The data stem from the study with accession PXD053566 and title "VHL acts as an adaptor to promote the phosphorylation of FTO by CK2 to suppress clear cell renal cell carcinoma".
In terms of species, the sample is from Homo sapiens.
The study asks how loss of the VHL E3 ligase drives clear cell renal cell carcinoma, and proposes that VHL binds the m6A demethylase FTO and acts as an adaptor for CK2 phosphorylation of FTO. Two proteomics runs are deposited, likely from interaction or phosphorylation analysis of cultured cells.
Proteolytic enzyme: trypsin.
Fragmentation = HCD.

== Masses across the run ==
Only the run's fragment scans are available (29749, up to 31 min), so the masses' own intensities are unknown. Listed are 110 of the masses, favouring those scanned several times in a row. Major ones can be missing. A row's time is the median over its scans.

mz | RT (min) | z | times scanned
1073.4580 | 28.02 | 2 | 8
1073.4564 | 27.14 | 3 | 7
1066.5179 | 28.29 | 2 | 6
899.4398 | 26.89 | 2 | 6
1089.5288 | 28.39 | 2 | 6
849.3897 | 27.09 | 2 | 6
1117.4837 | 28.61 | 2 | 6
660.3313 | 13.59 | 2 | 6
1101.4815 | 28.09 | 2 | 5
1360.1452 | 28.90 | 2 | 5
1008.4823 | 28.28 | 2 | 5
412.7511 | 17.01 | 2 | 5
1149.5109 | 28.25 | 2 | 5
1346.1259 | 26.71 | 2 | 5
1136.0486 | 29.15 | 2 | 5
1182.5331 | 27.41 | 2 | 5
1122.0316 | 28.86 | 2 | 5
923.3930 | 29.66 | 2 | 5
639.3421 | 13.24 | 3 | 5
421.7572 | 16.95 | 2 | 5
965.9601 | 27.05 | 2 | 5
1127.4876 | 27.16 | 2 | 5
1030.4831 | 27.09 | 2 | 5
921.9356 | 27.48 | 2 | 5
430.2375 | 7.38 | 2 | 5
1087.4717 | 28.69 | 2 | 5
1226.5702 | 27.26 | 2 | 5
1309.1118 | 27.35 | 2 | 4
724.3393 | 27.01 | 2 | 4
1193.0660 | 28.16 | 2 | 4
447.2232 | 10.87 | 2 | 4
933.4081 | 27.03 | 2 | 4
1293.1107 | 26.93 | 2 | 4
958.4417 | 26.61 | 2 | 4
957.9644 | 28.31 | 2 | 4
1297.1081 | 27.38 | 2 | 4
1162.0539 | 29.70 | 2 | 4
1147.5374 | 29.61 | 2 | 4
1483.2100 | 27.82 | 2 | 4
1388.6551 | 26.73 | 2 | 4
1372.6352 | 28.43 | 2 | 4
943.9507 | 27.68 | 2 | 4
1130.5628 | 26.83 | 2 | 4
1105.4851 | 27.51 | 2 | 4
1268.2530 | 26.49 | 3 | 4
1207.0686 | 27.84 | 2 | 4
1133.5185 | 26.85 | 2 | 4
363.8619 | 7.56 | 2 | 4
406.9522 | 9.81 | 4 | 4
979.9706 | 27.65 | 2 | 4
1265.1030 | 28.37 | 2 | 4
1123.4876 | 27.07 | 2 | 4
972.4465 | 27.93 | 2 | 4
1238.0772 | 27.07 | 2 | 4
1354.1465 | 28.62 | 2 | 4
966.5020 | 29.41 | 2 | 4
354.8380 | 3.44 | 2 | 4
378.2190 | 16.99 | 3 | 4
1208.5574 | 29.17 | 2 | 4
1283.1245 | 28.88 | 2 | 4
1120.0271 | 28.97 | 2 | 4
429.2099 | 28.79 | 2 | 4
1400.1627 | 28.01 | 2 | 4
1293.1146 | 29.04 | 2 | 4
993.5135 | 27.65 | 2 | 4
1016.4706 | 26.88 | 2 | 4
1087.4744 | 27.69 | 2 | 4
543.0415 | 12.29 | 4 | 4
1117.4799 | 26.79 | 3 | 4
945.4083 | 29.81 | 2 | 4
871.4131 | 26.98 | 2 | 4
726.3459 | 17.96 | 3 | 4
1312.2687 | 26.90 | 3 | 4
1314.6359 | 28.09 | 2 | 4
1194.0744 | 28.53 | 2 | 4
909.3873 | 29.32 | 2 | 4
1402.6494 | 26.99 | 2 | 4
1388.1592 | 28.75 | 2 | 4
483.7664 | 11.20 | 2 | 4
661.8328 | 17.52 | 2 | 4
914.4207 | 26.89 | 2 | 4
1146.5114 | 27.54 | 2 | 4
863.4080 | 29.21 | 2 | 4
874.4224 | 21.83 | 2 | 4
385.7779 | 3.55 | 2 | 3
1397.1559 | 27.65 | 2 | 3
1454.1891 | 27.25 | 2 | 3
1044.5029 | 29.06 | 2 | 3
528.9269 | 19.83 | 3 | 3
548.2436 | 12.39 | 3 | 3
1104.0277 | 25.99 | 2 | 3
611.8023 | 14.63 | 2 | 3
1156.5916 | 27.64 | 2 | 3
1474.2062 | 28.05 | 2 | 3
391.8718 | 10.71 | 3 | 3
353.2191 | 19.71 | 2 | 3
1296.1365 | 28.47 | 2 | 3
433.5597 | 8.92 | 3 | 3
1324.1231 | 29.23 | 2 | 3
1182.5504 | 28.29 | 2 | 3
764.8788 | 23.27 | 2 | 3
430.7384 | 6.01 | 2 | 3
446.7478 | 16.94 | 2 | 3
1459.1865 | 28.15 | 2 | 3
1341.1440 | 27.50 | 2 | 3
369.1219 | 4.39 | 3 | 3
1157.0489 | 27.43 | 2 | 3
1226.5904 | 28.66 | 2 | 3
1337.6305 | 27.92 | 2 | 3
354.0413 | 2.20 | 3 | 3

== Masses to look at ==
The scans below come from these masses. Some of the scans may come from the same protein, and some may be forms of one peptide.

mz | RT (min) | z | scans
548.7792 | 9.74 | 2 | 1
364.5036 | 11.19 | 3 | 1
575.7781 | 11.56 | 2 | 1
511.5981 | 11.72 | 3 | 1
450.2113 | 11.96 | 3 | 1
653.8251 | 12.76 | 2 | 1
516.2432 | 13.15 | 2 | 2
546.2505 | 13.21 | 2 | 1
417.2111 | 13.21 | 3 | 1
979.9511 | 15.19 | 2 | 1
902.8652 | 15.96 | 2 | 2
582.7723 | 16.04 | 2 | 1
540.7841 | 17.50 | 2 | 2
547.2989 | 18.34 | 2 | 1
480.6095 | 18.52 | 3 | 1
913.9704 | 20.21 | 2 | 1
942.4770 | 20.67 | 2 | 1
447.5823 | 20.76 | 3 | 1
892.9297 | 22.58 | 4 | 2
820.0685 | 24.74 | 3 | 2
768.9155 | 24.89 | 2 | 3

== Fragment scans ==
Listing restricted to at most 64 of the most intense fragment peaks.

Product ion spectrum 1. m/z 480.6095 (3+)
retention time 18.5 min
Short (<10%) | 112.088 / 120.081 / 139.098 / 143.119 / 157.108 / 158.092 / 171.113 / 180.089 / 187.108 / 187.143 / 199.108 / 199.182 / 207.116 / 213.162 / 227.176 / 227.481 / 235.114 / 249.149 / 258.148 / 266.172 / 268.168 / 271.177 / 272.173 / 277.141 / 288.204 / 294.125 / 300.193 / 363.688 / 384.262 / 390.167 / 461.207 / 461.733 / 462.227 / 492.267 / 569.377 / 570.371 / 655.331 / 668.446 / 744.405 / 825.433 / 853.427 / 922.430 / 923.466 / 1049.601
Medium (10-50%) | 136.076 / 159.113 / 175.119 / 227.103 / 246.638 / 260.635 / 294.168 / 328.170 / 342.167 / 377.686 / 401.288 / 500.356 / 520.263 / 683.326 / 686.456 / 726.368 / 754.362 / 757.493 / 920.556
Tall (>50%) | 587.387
Candidate: RHPEYAVSVLLR
Est. probability: 99%
Assignments:
- imm(R-NH3), 112.088
- imm(Y), 136.076
- int. AV-CO, 143.119
- y1-H2O, 157.108
- y1-NH3, 158.092
- int. AV, 171.113
- y1, 175.119
- b3-H2O++, 187.108
- int. PE-CO, 199.108
- int. LL-CO, 199.182
- int. VL, 213.162
- int. PE, 227.103
- int. LL, 227.176
- b4++, 260.635
- a2, 266.172
- y2-NH3, 271.177
- b2-NH3, 277.141
- y2, 288.204
- b2, 294.168
- int. SVL, 300.193
- b5++, 342.167
- b6++, 377.686
- y3-NH3, 384.262
- int. PEY, 390.167
- y3, 401.288
- int. PEYA, 461.207
- b8-H2O++, 461.733
- b8-NH3++, 462.227
- a4, 492.267
- y4, 500.356
- b4, 520.263
- y5-H2O, 569.377
- y5, 587.387
- a5, 655.331
- y6-H2O, 668.446
- b5, 683.326
- y6, 686.456
- a6, 726.368
- b6, 754.362
- y7, 757.493
- a7, 825.433
- b7, 853.427
- y8, 920.556
- y9, 1049.601

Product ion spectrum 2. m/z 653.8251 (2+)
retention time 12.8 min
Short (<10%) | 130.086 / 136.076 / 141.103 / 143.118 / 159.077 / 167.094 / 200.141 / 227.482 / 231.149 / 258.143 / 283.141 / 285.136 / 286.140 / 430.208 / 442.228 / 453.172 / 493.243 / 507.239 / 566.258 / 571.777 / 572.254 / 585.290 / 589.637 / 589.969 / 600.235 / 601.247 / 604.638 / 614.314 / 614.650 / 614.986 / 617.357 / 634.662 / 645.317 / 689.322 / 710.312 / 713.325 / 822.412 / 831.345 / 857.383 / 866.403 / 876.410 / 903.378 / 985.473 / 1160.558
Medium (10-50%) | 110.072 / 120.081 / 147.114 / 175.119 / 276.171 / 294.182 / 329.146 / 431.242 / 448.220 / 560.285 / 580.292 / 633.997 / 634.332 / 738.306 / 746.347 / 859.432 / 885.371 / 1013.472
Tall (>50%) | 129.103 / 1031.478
Candidate: FKD(cam)LGEEHFK
Est. probability: 90%
Assignments:
- imm(H), 110.072
- imm(F), 120.081
- y1-H2O, 129.103
- y1-NH3, 130.086
- y1, 147.114
- int. D(cam)L-CO, 258.143
- b2, 276.171
- int. HF, 285.136
- int. D(cam)L, 286.140
- y2, 294.182
- b3-H2O, 430.208
- y3, 431.242
- b3, 448.220
- int. GEEH, 453.172
- b8++, 507.239
- y4, 560.285
- b9-NH3++, 572.254
- y9++, 580.292
- prec-NH3++, 645.317
- y5, 689.322
- y6, 746.347
- y7, 859.432
- b7, 876.410
- a8, 985.473
- b8, 1013.472
- y8, 1031.478

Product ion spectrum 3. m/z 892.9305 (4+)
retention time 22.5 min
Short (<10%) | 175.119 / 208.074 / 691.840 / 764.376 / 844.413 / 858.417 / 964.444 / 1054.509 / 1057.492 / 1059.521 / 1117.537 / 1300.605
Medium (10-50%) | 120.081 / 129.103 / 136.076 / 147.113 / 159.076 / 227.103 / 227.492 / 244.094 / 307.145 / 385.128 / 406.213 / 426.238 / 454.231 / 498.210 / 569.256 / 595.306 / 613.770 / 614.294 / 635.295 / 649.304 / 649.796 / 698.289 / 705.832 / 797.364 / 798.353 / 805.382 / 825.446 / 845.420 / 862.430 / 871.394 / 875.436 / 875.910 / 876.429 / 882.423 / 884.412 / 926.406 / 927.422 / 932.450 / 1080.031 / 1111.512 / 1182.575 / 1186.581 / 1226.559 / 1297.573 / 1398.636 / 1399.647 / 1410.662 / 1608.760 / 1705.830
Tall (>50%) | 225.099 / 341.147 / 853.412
Candidate: SHC(cam)IAEVEKD(cam)AIPENLPPLTADFAEDKDVC(cam)K
Est. probability: 70%
Assignments:
- imm(F), 120.081
- y1-H2O, 129.103
- y1, 147.113
- b2, 225.099
- int. PE, 227.103
- int. D(cam)A, 244.094
- y2, 307.145
- int. PEN, 341.147
- b3, 385.128
- y3, 406.213
- int. D(cam)AIP, 454.231
- b4, 498.210
- b5, 569.256
- int. PPLTAD, 595.306
- b10++, 613.770
- b11++, 649.304
- b6, 698.289
- b12++, 705.832
- b7, 797.364
- y15-H2O++, 844.413
- y15++, 853.412
- b15++, 875.910
- b8, 926.406
- b16++, 932.450
- y8, 964.444
- b9, 1054.509
- y19++, 1080.031
- y9, 1111.512
- b10, 1226.559
- b11, 1297.573
- y12, 1398.636
- y12 iso1, 1399.647
- b12, 1410.662
- y14, 1608.760
- y15, 1705.830

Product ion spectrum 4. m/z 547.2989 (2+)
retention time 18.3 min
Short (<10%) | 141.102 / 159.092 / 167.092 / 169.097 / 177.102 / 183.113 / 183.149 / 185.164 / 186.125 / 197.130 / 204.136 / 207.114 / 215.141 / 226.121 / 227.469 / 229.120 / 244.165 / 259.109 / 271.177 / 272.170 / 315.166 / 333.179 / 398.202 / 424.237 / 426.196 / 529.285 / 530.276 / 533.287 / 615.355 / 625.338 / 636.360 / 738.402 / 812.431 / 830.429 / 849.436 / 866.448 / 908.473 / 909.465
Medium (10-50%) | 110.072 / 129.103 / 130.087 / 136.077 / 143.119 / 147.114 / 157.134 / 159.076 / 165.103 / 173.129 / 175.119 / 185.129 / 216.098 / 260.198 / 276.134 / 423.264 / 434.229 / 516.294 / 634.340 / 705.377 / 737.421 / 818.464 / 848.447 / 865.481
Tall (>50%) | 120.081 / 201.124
Candidate: FQIATVTE(cam)K
Est. probability: 75%
Assignments:
- imm(F), 120.081
- y1-H2O, 129.103
- y1-NH3, 130.087
- y1, 147.114
- b2-NH3, 259.109
- b2, 276.134
- y2-H2O, 315.166
- y2, 333.179
- y3, 434.229
- y4, 533.287
- y5, 634.340
- y6, 705.377
- y7, 818.464

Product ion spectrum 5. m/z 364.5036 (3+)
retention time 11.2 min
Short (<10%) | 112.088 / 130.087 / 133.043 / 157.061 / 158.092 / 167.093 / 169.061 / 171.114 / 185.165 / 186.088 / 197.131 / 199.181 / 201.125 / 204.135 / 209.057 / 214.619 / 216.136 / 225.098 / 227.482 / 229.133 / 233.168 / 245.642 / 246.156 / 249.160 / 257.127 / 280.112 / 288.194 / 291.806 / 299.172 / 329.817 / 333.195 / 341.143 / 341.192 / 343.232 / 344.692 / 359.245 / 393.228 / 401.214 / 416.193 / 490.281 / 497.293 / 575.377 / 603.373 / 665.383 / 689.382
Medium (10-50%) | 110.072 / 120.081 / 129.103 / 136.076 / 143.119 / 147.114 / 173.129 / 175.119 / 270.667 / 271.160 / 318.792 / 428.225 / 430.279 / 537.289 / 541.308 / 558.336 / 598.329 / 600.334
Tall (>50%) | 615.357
Candidate: NEC(cam)FLSH(cam)K
Est. probability: 75%
Assignments:
- imm(H), 110.072
- imm(F), 120.081
- y1-H2O, 129.103
- y1-NH3, 130.087
- imm(C(cam)), 133.043
- y1, 147.114
- y3++, 214.619
- y4++, 271.160
- y2, 341.192
- y5++, 344.692
- y6-NH3++, 416.193
- y3, 428.225
- y4, 541.308

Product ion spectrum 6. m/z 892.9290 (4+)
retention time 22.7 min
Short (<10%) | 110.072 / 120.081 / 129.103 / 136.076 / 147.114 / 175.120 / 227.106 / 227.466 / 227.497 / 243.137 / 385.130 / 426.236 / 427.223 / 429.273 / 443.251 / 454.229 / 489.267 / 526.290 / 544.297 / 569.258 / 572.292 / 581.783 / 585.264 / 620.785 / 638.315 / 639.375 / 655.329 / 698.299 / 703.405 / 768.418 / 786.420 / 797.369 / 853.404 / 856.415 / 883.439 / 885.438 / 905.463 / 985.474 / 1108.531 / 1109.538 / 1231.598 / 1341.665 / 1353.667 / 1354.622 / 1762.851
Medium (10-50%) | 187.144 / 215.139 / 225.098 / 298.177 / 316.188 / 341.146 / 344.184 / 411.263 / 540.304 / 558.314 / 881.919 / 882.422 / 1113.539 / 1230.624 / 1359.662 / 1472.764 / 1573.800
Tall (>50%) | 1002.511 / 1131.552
Candidate: SHC(cam)IAEVEKDAIPENLPPLTADFAED(cam)KDVC(cam)K
Est. probability: 10%
Competing matches: SHC(cam)IAEVEKDAIPENLPPLTADFAEDKD(cam)VC(cam)K [10%]; SHC(cam)IAEVEKDAIPENLPPLTAD(cam)FAEDKDVC(cam)K [10%]; SHC(cam)IAEVEKDAIPENLPPLTADFAE(cam)DKDVC(cam)K [5%]
The doubt is over which residue is modified.
Assignments (best match):
- imm(H), 110.072
- imm(F), 120.081
- y1-H2O, 129.103
- y1, 147.114
- b2, 225.098
- b3, 385.130
- b5, 569.258
- b10++, 585.264
- b11++, 620.785
- b6, 698.299
- b7, 797.369
- y15++, 881.919
- y15++ iso1, 882.422
- y19++, 1108.531
- b12, 1353.667
- y11, 1354.622
- y15, 1762.851

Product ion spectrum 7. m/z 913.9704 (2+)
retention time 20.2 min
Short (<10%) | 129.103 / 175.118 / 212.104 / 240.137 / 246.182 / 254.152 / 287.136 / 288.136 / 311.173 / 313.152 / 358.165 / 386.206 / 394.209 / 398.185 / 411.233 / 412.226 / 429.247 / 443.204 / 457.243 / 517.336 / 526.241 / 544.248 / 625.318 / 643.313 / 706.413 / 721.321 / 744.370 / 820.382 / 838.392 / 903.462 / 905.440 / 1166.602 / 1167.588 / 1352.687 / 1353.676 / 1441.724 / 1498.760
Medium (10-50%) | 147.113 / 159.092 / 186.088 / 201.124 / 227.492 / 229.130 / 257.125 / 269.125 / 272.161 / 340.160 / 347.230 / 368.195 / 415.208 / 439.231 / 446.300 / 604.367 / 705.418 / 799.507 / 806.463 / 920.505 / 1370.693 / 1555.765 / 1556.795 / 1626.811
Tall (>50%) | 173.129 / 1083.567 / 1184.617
Candidate: TVAGGAWTYNTTSAVTVK
Est. probability: 99%
Assignments:
- y1-H2O, 129.103
- y1, 147.113
- imm(W), 159.092
- a2, 173.129
- int. AGG, 186.088
- b2, 201.124
- y2, 246.182
- b3-H2O, 254.152
- int. AGGA, 257.125
- b3, 272.161
- int. WT, 288.136
- b4-H2O, 311.173
- y3, 347.230
- b5-H2O, 368.195
- b5, 386.206
- a6, 429.247
- b6-H2O, 439.231
- y4, 446.300
- b6, 457.243
- y5, 517.336
- y6, 604.367
- b7-H2O, 625.318
- b7, 643.313
- y7, 705.418
- b8, 744.370
- y8, 806.463
- y9, 920.505
- y10, 1083.567
- y11-H2O, 1166.602
- y11-NH3, 1167.588
- y11, 1184.617
- y12-H2O, 1352.687
- y12-NH3, 1353.676
- y12, 1370.693
- y13, 1441.724
- y14, 1498.760
- y15, 1555.765
- y16, 1626.811

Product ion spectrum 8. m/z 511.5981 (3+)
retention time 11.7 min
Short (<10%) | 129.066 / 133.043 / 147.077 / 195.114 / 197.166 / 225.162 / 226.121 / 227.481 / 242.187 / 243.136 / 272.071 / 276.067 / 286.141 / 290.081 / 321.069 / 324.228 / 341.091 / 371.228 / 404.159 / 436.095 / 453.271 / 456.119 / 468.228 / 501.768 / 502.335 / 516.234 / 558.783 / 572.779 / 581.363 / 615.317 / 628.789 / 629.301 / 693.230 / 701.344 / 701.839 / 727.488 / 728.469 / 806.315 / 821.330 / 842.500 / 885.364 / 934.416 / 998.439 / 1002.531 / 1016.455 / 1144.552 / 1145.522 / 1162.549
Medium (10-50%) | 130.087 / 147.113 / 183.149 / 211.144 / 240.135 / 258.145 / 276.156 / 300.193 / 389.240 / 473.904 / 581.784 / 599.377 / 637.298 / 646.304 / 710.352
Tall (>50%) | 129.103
Candidate: LKEC(cam)C(cam)DKPLLEK
Est. probability: 99%
Assignments:
- y1-H2O, 129.103
- y1-NH3, 130.087
- imm(C(cam)), 133.043
- y1, 147.113
- int. PL-CO, 183.149
- int. PL, 211.144
- b2-NH3, 225.162
- b2, 242.187
- int. LE, 243.136
- y2-H2O, 258.145
- int. EC(cam)-H2O, 272.071
- int. C(cam)D, 276.067
- y2, 276.156
- int. EC(cam), 290.081
- y5++, 300.193
- int. C(cam)C(cam), 321.069
- int. PLL, 324.228
- b3, 371.228
- y3, 389.240
- int. C(cam)DK, 404.159
- int. C(cam)C(cam)D, 436.095
- int. PLLE, 453.271
- y11+++, 473.904
- y8++, 501.768
- b8++, 516.234
- b9++, 572.779
- y5-H2O, 581.363
- y9++, 581.784
- y5, 599.377
- y10-H2O++, 637.298
- y10++, 646.304
- y11-H2O++, 701.344
- y11-NH3++, 701.839
- y11++, 710.352
- b6, 806.315
- y7, 842.500
- b7, 934.416
- y8, 1002.531
- b9, 1144.552
- y9, 1162.549

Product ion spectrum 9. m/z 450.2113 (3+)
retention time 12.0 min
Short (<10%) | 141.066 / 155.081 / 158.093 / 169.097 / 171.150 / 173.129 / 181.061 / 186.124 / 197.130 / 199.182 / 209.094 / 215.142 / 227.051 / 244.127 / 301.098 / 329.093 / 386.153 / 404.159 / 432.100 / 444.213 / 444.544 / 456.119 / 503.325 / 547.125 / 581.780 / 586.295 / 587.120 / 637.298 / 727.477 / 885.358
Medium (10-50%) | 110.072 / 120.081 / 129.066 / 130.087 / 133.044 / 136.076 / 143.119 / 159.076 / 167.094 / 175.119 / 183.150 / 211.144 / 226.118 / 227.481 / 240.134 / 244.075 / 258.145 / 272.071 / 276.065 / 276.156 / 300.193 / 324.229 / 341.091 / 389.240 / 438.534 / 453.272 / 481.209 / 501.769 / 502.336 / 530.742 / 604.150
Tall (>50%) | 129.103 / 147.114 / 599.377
Relative to scan 8, this peptide measures about 184.16 Da lighter. Shared peaks include scan 8's y1, y2, y3, y5, y5++, y8++ and y9++.
Candidate: (cam)-EC(cam)C(cam)DKPLLEK
Est. probability: 60%
Competing matches: E(cam)C(cam)C(cam)DKPLLEK [20%]; EC(cam)C(cam)D(cam)KPLLEK [5%]
The doubt is over which residue is modified.
Assignments (best match):
- y1-H2O, 129.103
- y1-NH3, 130.087
- imm(C(cam)), 133.044
- y1, 147.114
- a1, 159.076
- y2-H2O, 258.145
- y2, 276.156
- y5++, 300.193
- int. PLL, 324.229
- b2-H2O, 329.093
- y3, 389.240
- int. C(cam)DK, 404.159
- prec-H2O+++, 444.213
- prec-H2O+++ iso1, 444.544
- int. PLLE, 453.272
- y8++, 501.769
- y9++, 581.780
- y5, 599.377
- b4-H2O, 604.150
- y6, 727.477

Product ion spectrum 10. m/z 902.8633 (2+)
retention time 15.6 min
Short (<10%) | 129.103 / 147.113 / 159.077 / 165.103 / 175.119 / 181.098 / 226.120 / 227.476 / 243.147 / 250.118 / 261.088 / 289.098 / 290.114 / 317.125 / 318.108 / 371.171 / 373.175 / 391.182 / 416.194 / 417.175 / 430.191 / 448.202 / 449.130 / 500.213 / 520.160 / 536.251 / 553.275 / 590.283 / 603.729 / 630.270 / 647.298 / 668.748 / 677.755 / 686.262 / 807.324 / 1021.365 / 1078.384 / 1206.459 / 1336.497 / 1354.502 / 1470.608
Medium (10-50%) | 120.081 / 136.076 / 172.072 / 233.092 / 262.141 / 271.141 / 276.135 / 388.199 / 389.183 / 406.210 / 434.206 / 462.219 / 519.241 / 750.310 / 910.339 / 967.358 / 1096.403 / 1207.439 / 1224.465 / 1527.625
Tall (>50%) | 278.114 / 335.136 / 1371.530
Candidate: YNGVFQE(cam)C(cam)C(cam)QAEDK
Est. probability: 60%
Competing matches: YNGVFQEC(cam)C(cam)QAE(cam)DK [15%]
The doubt is over which residue is modified.
Assignments (best match):
- imm(F), 120.081
- y1-H2O, 129.103
- imm(Y), 136.076
- y1, 147.113
- int. NG, 172.072
- a2, 250.118
- b2-NH3, 261.088
- y2, 262.141
- int. NGV, 271.141
- int. FQ, 276.135
- b2, 278.114
- int. C(cam)Q, 289.098
- b3-H2O, 317.125
- b3-NH3, 318.108
- b3, 335.136
- y3-H2O, 373.175
- y3, 391.182
- a4, 406.210
- b4-H2O, 416.194
- b4-NH3, 417.175
- b4, 434.206
- int. C(cam)C(cam)Q, 449.130
- y4, 462.219
- y5, 590.283
- y9-H2O++, 603.729
- y10-NH3++, 677.755
- y10++, 686.262
- y6, 750.310
- y7, 910.339
- y8-H2O, 1078.384
- y8, 1096.403
- y9-H2O, 1206.459
- y9-NH3, 1207.439
- y9, 1224.465
- y10-NH3, 1354.502
- y10, 1371.530
- y11, 1470.608
- y12, 1527.625

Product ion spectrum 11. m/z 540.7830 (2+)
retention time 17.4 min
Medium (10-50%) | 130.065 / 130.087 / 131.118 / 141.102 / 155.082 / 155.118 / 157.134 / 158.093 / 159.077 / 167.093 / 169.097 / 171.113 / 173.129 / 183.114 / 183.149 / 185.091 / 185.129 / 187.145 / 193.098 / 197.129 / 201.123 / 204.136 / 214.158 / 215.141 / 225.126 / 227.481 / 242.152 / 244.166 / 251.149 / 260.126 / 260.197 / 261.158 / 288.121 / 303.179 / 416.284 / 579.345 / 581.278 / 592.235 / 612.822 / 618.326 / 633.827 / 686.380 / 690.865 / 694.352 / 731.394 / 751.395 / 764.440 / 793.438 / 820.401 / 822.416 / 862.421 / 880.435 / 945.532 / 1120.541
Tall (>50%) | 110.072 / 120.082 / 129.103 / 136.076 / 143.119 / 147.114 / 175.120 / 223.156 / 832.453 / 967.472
Candidate: LSED(cam)YGVLK
Est. probability: 75%
Assignments:
- y1-H2O, 129.103
- y1-NH3, 130.087
- imm(Y), 136.076
- y1, 147.114
- a2, 173.129
- b2-H2O, 183.114
- b2, 201.123
- y2, 260.197
- y4, 416.284
- y5, 579.345
- y6, 751.395
- y7-H2O, 862.421
- y7, 880.435
- y8, 967.472

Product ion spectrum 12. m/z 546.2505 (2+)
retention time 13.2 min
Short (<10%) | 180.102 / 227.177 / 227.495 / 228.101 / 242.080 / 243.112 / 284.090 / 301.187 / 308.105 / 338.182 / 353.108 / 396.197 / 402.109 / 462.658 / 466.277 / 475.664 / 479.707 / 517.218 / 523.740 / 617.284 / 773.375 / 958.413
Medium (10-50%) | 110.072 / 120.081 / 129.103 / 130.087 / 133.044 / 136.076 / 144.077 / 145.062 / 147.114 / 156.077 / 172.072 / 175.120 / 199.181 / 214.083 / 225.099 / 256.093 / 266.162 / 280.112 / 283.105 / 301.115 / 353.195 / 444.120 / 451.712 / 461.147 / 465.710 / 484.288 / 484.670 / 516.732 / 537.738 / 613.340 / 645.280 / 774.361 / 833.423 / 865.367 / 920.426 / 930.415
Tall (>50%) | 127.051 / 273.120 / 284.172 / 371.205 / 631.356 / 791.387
Candidate: (cam)-NEC(cam)FLSHK
Est. probability: 85%
Assignments:
- imm(H), 110.072
- imm(F), 120.081
- y1-H2O, 129.103
- y1-NH3, 130.087
- imm(C(cam)), 133.044
- a1, 144.077
- y1, 147.114
- b1, 172.072
- int. SH, 225.099
- y2-H2O, 266.162
- a2, 273.120
- int. C(cam)F-CO, 280.112
- b2-H2O, 283.105
- b2-NH3, 284.090
- y2, 284.172
- b2, 301.115
- int. C(cam)F, 308.105
- int. LSH, 338.182
- y3-H2O, 353.195
- y3, 371.205
- y6++, 396.197
- b3-NH3, 444.120
- y7-H2O++, 451.712
- b3, 461.147
- y4-H2O, 466.277
- y4, 484.288
- prec-NH3++, 537.738
- y5-H2O, 613.340
- y5, 631.356
- y6-H2O, 773.375
- y6-NH3, 774.361
- y6, 791.387
- y7, 920.426

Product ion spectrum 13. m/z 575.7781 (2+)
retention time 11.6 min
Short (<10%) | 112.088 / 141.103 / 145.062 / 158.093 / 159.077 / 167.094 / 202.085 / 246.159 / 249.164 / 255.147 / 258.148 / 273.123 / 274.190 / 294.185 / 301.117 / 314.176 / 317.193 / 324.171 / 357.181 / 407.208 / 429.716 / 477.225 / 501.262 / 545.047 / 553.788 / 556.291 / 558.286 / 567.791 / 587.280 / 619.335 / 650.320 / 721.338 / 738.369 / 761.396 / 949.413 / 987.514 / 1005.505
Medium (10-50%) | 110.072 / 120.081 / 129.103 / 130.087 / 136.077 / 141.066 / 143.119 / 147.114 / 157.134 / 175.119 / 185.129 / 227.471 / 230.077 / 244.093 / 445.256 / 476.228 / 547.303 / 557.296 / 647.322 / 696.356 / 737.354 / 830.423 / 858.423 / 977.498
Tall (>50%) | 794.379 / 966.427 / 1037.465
Candidate: IAD(cam)GYEQAAR
Est. probability: 75%
Assignments:
- imm(R-NH3), 112.088
- imm(Y), 136.077
- a2, 157.134
- y1-NH3, 158.093
- y1, 175.119
- b2, 185.129
- int. D(cam)G, 230.077
- int. AD(cam), 244.093
- y2, 246.159
- int. AD(cam)G, 301.117
- y3, 317.193
- b3, 357.181
- y4, 445.256
- y5-H2O, 556.291
- y6, 737.354
- y7, 794.379
- y8-NH3, 949.413
- y8, 966.427
- y9, 1037.465

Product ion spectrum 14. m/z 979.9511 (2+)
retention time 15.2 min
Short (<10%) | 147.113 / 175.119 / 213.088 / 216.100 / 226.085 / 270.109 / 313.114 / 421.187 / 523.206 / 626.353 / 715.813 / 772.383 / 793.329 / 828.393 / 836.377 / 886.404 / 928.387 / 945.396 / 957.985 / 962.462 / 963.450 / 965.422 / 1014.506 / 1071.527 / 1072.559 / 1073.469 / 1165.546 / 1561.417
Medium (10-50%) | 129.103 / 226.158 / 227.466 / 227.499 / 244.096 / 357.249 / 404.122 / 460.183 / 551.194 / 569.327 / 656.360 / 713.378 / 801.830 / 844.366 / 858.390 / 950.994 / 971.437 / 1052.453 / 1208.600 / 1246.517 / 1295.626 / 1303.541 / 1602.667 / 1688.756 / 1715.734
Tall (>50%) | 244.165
Candidate: NEC(cam)FLSH(cam)KDDSPDLPK
Est. probability: 65%
Assignments:
- y1-H2O, 129.103
- y1, 147.113
- int. PD, 213.088
- a2, 216.100
- b2-H2O, 226.085
- b2, 244.096
- y2, 244.165
- y3, 357.249
- b3, 404.122
- b4, 551.194
- y5, 569.327
- y6, 656.360
- b13-NH3++, 793.329
- b13++, 801.830
- y14++, 858.390
- y8, 886.404
- b7, 945.396
- prec-NH3++, 971.437
- y9, 1014.506
- b8, 1073.469
- y10, 1208.600
- y11, 1295.626
- b10, 1303.541
- b13, 1602.667
- b14, 1715.734

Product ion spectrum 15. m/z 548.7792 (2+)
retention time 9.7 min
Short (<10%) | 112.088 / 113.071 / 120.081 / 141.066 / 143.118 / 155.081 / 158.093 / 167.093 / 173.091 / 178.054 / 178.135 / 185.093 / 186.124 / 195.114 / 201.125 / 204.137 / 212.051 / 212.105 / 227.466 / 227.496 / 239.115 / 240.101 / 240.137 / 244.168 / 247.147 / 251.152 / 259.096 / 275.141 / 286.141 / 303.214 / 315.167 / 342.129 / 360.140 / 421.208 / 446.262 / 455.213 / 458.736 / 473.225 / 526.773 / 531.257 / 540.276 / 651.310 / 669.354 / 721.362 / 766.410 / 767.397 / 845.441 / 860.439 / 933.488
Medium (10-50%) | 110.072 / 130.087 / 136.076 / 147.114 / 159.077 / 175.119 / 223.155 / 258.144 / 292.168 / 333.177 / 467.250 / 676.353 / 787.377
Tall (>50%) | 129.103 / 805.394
Candidate: YKEETIE(cam)K
Est. probability: 75%
Assignments:
- y1-H2O, 129.103
- y1-NH3, 130.087
- imm(Y), 136.076
- y1, 147.114
- b2-NH3, 275.141
- b2, 292.168
- y2-H2O, 315.167
- y2, 333.177
- int. EET-H2O, 342.129
- int. EET, 360.140
- b3, 421.208
- y3, 446.262
- y7-NH3++, 458.736
- y7++, 467.250
- int. EETI, 473.225
- prec-NH3++, 540.276
- b5, 651.310
- y5, 676.353
- y6-H2O, 787.377
- y6, 805.394
- y7, 933.488

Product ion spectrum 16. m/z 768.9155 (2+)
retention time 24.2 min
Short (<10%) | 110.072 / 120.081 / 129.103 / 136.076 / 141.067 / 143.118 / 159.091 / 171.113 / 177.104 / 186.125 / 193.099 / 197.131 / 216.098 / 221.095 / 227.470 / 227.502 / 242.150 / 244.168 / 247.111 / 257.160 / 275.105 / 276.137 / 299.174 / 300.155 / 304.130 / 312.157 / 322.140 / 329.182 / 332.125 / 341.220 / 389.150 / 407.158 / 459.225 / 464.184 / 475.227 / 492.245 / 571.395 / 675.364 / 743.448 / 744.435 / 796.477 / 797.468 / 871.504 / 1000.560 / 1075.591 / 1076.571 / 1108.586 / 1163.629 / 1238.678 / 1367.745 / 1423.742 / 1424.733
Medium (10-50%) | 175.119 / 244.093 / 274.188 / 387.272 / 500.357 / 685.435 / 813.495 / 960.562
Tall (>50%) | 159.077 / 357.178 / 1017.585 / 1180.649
Candidate: LGE(cam)YGFQNALIVR
Est. probability: 80%
Competing matches: (cam)-LGEYGFQNALIVR [10%]
The doubt is over which residue is modified.
Assignments (best match):
- imm(F), 120.081
- imm(Y), 136.076
- a2, 143.118
- b2, 171.113
- y1, 175.119
- int. GE(cam)-CO, 216.098
- int. GE(cam), 244.093
- y2-NH3, 257.160
- y2, 274.188
- int. FQ, 276.137
- int. NAL, 299.174
- a3, 329.182
- b3, 357.178
- y3, 387.272
- int. GE(cam)Y, 407.158
- y4, 500.357
- y5, 571.395
- y6, 685.435
- y7, 813.495
- y8, 960.562
- y9-NH3, 1000.560
- y9, 1017.585
- y10-NH3, 1163.629
- y10, 1180.649
- y12, 1423.742

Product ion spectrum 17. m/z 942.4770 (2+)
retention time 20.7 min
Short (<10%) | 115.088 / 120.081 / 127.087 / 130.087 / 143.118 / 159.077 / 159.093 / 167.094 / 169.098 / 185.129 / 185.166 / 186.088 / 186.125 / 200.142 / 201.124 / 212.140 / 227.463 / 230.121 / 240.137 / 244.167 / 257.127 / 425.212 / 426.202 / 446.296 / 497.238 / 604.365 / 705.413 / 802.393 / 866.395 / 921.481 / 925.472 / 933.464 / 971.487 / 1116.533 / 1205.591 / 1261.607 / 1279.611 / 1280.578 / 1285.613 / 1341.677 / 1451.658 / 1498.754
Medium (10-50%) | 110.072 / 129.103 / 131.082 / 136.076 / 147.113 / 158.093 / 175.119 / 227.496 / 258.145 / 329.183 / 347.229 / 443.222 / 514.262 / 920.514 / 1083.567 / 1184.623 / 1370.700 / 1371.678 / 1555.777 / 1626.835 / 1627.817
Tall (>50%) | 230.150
Relative to scan 7, this peptide measures about 57.01 Da heavier. Shared peaks include scan 7's y7, y9, y10, y11, y12, y14, y15 and y16. Shifted by that mass: that scan's b3 to 329.183, b5 to 443.222, b6 to 514.262.
Candidate: (cam)-TVAGGAWTYNTTSAVTVK
Est. probability: 60%
Assignments:
- y1-H2O, 129.103
- y1-NH3, 130.087
- a1, 131.082
- imm(Y), 136.076
- y1, 147.113
- b1, 159.077
- imm(W), 159.093
- int. AGG, 186.088
- int. VT, 201.124
- a2, 230.150
- b2-H2O, 240.137
- b2, 258.145
- b3, 329.183
- y3, 347.229
- b5-H2O, 425.212
- b5, 443.222
- y4, 446.296
- b6, 514.262
- y6, 604.365
- y7, 705.413
- y9, 920.514
- prec-H2O++, 933.464
- y10, 1083.567
- y11, 1184.623
- b12, 1280.578
- y12, 1370.700
- y14, 1498.754
- y15, 1555.777
- y16, 1626.835

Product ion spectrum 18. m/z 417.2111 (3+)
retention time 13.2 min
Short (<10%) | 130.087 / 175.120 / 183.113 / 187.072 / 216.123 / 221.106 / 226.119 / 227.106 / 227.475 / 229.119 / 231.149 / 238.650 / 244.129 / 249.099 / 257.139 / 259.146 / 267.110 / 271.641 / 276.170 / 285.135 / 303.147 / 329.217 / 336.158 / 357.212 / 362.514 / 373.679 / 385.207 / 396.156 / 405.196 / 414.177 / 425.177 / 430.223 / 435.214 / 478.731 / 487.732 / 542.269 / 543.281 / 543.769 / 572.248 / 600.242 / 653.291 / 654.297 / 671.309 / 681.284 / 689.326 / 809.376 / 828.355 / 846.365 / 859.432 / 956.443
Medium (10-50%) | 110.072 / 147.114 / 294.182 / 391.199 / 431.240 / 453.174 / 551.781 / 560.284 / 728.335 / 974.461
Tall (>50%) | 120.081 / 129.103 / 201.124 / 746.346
Relative to scan 2, the neutral mass is about 57.02 Da lighter. The peaks in common include that scan's b2, y1, y2, y3, y4, y5, y6 and y7. Shifted by that mass, divided by the ion's charge: scan 2's b3 to 391.199, b8 to 956.443, b8++ to 478.731, y8 to 974.461, y9++ to 551.781.
Candidate: FKDLGEEHFK
Est. probability: 99%
Assignments:
- imm(H), 110.072
- imm(F), 120.081
- y1-H2O, 129.103
- y1-NH3, 130.087
- y1, 147.114
- int. GE, 187.072
- int. DL-CO, 201.124
- y3++, 216.123
- int. DL, 229.119
- b4-NH3++, 244.129
- int. EH-H2O, 249.099
- int. HF-CO, 257.139
- b2-NH3, 259.146
- int. EH, 267.110
- y4-H2O++, 271.641
- b2, 276.170
- int. HF, 285.135
- y2, 294.182
- y5-H2O++, 336.158
- int. KDL, 357.212
- y6++, 373.679
- b3, 391.199
- int. EHF, 414.177
- y7++, 430.223
- y3, 431.240
- int. GEEH, 453.174
- b8++, 478.731
- y8++, 487.732
- y4-H2O, 542.269
- y9++, 551.781
- y4, 560.284
- y5-H2O, 671.309
- y5, 689.326
- y6-H2O, 728.335
- y6, 746.346
- y7, 859.432
- b8, 956.443
- y8, 974.461

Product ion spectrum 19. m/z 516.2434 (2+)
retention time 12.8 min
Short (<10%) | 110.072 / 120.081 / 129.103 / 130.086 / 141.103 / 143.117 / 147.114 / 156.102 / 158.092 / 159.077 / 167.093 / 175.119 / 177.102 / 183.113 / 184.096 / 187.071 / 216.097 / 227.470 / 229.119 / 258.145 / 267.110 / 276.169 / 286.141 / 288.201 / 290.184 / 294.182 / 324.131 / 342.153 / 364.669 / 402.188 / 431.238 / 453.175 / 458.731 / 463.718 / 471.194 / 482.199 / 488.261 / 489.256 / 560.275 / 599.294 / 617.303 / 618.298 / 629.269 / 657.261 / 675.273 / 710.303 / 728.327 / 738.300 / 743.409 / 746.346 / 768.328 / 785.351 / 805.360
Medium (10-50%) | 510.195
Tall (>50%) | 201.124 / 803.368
Against scan 18, the neutral mass is about 218.14 Da lighter. The peaks in common include scan 18's y1 and y2. Shifted by that mass: that scan's b8 to 738.300 (b6 here).
Candidate: DLGEEH(cam)FK
Est. probability: 65%
Competing matches: DLGEE(cam)HFK [10%]
The doubt is over which residue is modified.
Assignments (best match):
- imm(H), 110.072
- imm(F), 120.081
- y1-H2O, 129.103
- y1-NH3, 130.086
- y1, 147.114
- int. GE-CO, 159.077
- int. GE, 187.071
- a2, 201.124
- b2, 229.119
- a3, 258.145
- y2-H2O, 276.169
- b3, 286.141
- y2, 294.182
- int. EH(cam), 324.131
- y5-H2O++, 364.669
- y6++, 402.188
- int. EEH(cam), 453.175
- y7++, 458.731
- y3, 488.261
- int. GEEH(cam), 510.195
- y4-H2O, 599.294
- y4, 617.303
- b6, 738.300
- y5, 746.346
- y6-H2O, 785.351
- y6, 803.368

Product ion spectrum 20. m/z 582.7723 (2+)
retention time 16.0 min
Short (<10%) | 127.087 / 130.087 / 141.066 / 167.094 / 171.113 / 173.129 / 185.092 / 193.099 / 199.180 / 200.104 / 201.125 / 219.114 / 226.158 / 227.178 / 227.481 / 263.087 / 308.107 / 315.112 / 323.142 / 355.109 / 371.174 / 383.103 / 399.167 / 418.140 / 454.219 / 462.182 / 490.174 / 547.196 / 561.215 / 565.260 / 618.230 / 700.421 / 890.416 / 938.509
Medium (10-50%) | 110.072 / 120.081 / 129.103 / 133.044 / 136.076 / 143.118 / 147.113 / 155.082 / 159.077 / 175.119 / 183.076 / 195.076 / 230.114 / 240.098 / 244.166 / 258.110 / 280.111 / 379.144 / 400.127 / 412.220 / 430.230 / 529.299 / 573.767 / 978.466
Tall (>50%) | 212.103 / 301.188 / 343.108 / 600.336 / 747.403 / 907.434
Candidate: E(cam)AC(cam)FAVEGPK
Est. probability: 70%
Competing matches: (cam)-EAC(cam)FAVEGPK [20%]
The doubt is over which residue is modified.
Assignments (best match):
- imm(F), 120.081
- int. GP-CO, 127.087
- y1-H2O, 129.103
- y1-NH3, 130.087
- imm(C(cam)), 133.044
- int. AV-CO, 143.118
- y1, 147.113
- int. GP, 155.082
- a1, 159.077
- int. AV, 171.113
- int. FA, 219.114
- y2-H2O, 226.158
- a2, 230.114
- b2-H2O, 240.098
- y2, 244.166
- b2, 258.110
- int. C(cam)F-CO, 280.111
- y3, 301.188
- int. C(cam)F, 308.107
- int. AC(cam)F, 379.144
- b3-H2O, 400.127
- y4-H2O, 412.220
- b3, 418.140
- y4, 430.230
- y8++, 454.219
- y5, 529.299
- b4-H2O, 547.196
- prec-H2O++, 573.767
- y6, 600.336
- b5-H2O, 618.230
- y7, 747.403
- y8-NH3, 890.416
- y8, 907.434
- y9, 978.466

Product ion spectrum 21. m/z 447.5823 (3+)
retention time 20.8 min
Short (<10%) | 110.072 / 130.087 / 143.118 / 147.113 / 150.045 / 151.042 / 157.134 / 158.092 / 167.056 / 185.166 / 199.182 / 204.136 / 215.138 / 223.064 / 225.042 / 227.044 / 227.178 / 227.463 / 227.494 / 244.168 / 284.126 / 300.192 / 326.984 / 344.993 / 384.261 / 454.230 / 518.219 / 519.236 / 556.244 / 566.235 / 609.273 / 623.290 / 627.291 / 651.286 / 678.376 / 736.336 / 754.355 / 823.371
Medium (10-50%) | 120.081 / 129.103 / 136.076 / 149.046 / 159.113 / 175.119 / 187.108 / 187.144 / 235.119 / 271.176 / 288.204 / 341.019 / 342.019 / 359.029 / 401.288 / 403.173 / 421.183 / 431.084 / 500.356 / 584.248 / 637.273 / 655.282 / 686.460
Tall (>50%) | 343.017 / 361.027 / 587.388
Against scan 1, the neutral mass is about 99.08 Da lighter. The peaks in common include that scan's y1, y2, y3, y4, y5 and y6. Shifted by that mass: scan 1's b4 to 421.183 (b3 here), b5 to 584.248 (b4 here), b6 to 655.282 (b5 here), b7 to 754.355 (b6 here).
Candidate: HPE(cam)YAVSVLLR
Est. probability: 70%
Assignments:
- imm(H), 110.072
- imm(Y), 136.076
- y1-NH3, 158.092
- int. VS-CO, 159.113
- y1, 175.119
- int. VS, 187.108
- int. LL-CO, 199.182
- int. LL, 227.178
- b2, 235.119
- y2-NH3, 271.176
- int. PE(cam), 284.126
- y2, 288.204
- int. SVL, 300.192
- y3-NH3, 384.261
- y3, 401.288
- b3-H2O, 403.173
- b3, 421.183
- y4, 500.356
- b4-H2O, 566.235
- b4, 584.248
- y5, 587.388
- a5, 627.291
- b5-H2O, 637.273
- b5, 655.282
- y6, 686.460
- b6-H2O, 736.336
- b6, 754.355
- b7-H2O, 823.371

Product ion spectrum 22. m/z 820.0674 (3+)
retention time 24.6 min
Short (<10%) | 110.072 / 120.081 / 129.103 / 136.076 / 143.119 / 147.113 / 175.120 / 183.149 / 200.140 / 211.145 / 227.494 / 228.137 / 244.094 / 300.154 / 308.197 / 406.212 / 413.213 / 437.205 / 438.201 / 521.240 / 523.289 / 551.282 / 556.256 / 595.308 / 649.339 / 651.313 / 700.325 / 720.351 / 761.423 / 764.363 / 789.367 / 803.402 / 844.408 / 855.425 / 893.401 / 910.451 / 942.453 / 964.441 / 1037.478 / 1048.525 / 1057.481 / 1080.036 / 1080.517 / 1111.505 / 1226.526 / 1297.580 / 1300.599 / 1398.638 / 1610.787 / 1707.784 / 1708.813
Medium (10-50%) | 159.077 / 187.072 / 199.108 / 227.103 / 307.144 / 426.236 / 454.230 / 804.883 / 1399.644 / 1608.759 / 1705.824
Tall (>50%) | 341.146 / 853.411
Candidate: DAIPENLPPLTADFAEDKDVC(cam)K
Est. probability: 99%
Assignments:
- imm(F), 120.081
- y1-H2O, 129.103
- y1, 147.113
- a2, 159.077
- int. IP-CO, 183.149
- b2, 187.072
- int. PE-CO, 199.108
- int. NL-CO, 200.140
- int. IP, 211.145
- int. PE, 227.103
- int. NL, 228.137
- int. EN, 244.094
- b3, 300.154
- y2, 307.144
- int. LPP, 308.197
- int. PEN, 341.146
- y3, 406.212
- y7-H2O++, 438.201
- int. IPEN, 454.230
- y4, 521.240
- int. PENLP, 551.282
- y9++, 556.256
- int. PPLTAD, 595.308
- y5, 649.339
- y19+++, 720.351
- y6, 764.363
- y14++, 804.883
- y15-H2O++, 844.408
- y15++, 853.411
- y7, 893.401
- y8, 964.441
- y19++, 1080.036
- y9, 1111.505
- y10, 1226.526
- y11, 1297.580
- y12, 1398.638
- y12 iso1, 1399.644
- y14, 1608.759
- y15, 1705.824

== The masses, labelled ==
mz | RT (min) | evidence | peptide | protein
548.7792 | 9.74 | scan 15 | YKEETIE(cam)K (uncertain) | RPL26, if the peptide is right
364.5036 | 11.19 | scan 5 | NEC(cam)FLSH(cam)K (uncertain) | ALB of Bos taurus, a contaminant, if the peptide is right
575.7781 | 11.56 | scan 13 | IAD(cam)GYEQAAR (uncertain) | CCT5, if the peptide is right
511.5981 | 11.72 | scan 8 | LKEC(cam)C(cam)DKPLLEK | ALB of Bos taurus, a contaminant
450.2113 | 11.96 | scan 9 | (cam)-EC(cam)C(cam)DKPLLEK (site uncertain) | ALB of Bos taurus, a contaminant
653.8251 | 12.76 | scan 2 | FKD(cam)LGEEHFK | ALB of Bos taurus, a contaminant
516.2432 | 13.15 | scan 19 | DLGEEH(cam)FK (uncertain) | ALB of Bos taurus, a contaminant, if the peptide is right
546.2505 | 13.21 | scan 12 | (cam)-NEC(cam)FLSHK | ALB of Bos taurus, a contaminant
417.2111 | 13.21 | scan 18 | FKDLGEEHFK | ALB of Bos taurus, a contaminant
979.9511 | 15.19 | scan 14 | NEC(cam)FLSH(cam)KDDSPDLPK (uncertain) | ALB of Bos taurus, a contaminant, if the peptide is right
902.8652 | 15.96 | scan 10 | YNGVFQE(cam)C(cam)C(cam)QAEDK (uncertain) | ALB of Bos taurus, a contaminant, if the peptide is right
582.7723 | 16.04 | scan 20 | E(cam)AC(cam)FAVEGPK (site uncertain) | ALB of Bos taurus, a contaminant
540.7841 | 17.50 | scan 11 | LSED(cam)YGVLK (uncertain) | PRDX2, if the peptide is right
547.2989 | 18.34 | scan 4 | FQIATVTE(cam)K (uncertain) | PSMB4, if the peptide is right
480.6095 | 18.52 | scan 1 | RHPEYAVSVLLR | ALB of Bos taurus, a contaminant
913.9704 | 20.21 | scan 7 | TVAGGAWTYNTTSAVTVK | RPL37A
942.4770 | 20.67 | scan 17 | (cam)-TVAGGAWTYNTTSAVTVK (uncertain) | RPL37A, if the peptide is right
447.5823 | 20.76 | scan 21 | HPE(cam)YAVSVLLR (uncertain) | ALB of Bos taurus, a contaminant, if the peptide is right
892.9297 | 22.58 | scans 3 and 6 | SHC(cam)IAEVEKD(cam)AIPENLPPLTADFAEDKDVC(cam)K (uncertain) | ALB of Bos taurus, a contaminant, if the peptide is right
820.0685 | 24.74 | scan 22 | DAIPENLPPLTADFAEDKDVC(cam)K | ALB of Bos taurus, a contaminant
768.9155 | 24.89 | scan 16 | LGE(cam)YGFQNALIVR (site uncertain) | ALB of Bos taurus, a contaminant

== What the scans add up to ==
- Scans 1, 2, 8, 9, 12, 16, 18, 20 and 22: 8 peptides of Albumin (ALB, P02769, Bos taurus), a common contaminant. These scans cover residues 35-44, 123-130, 298-309, 319-340, 360-371, 421-433 and 588-597 of its 607 residues. Scans 3, 5, 6, 10, 14, 19 and 21 may belong here too.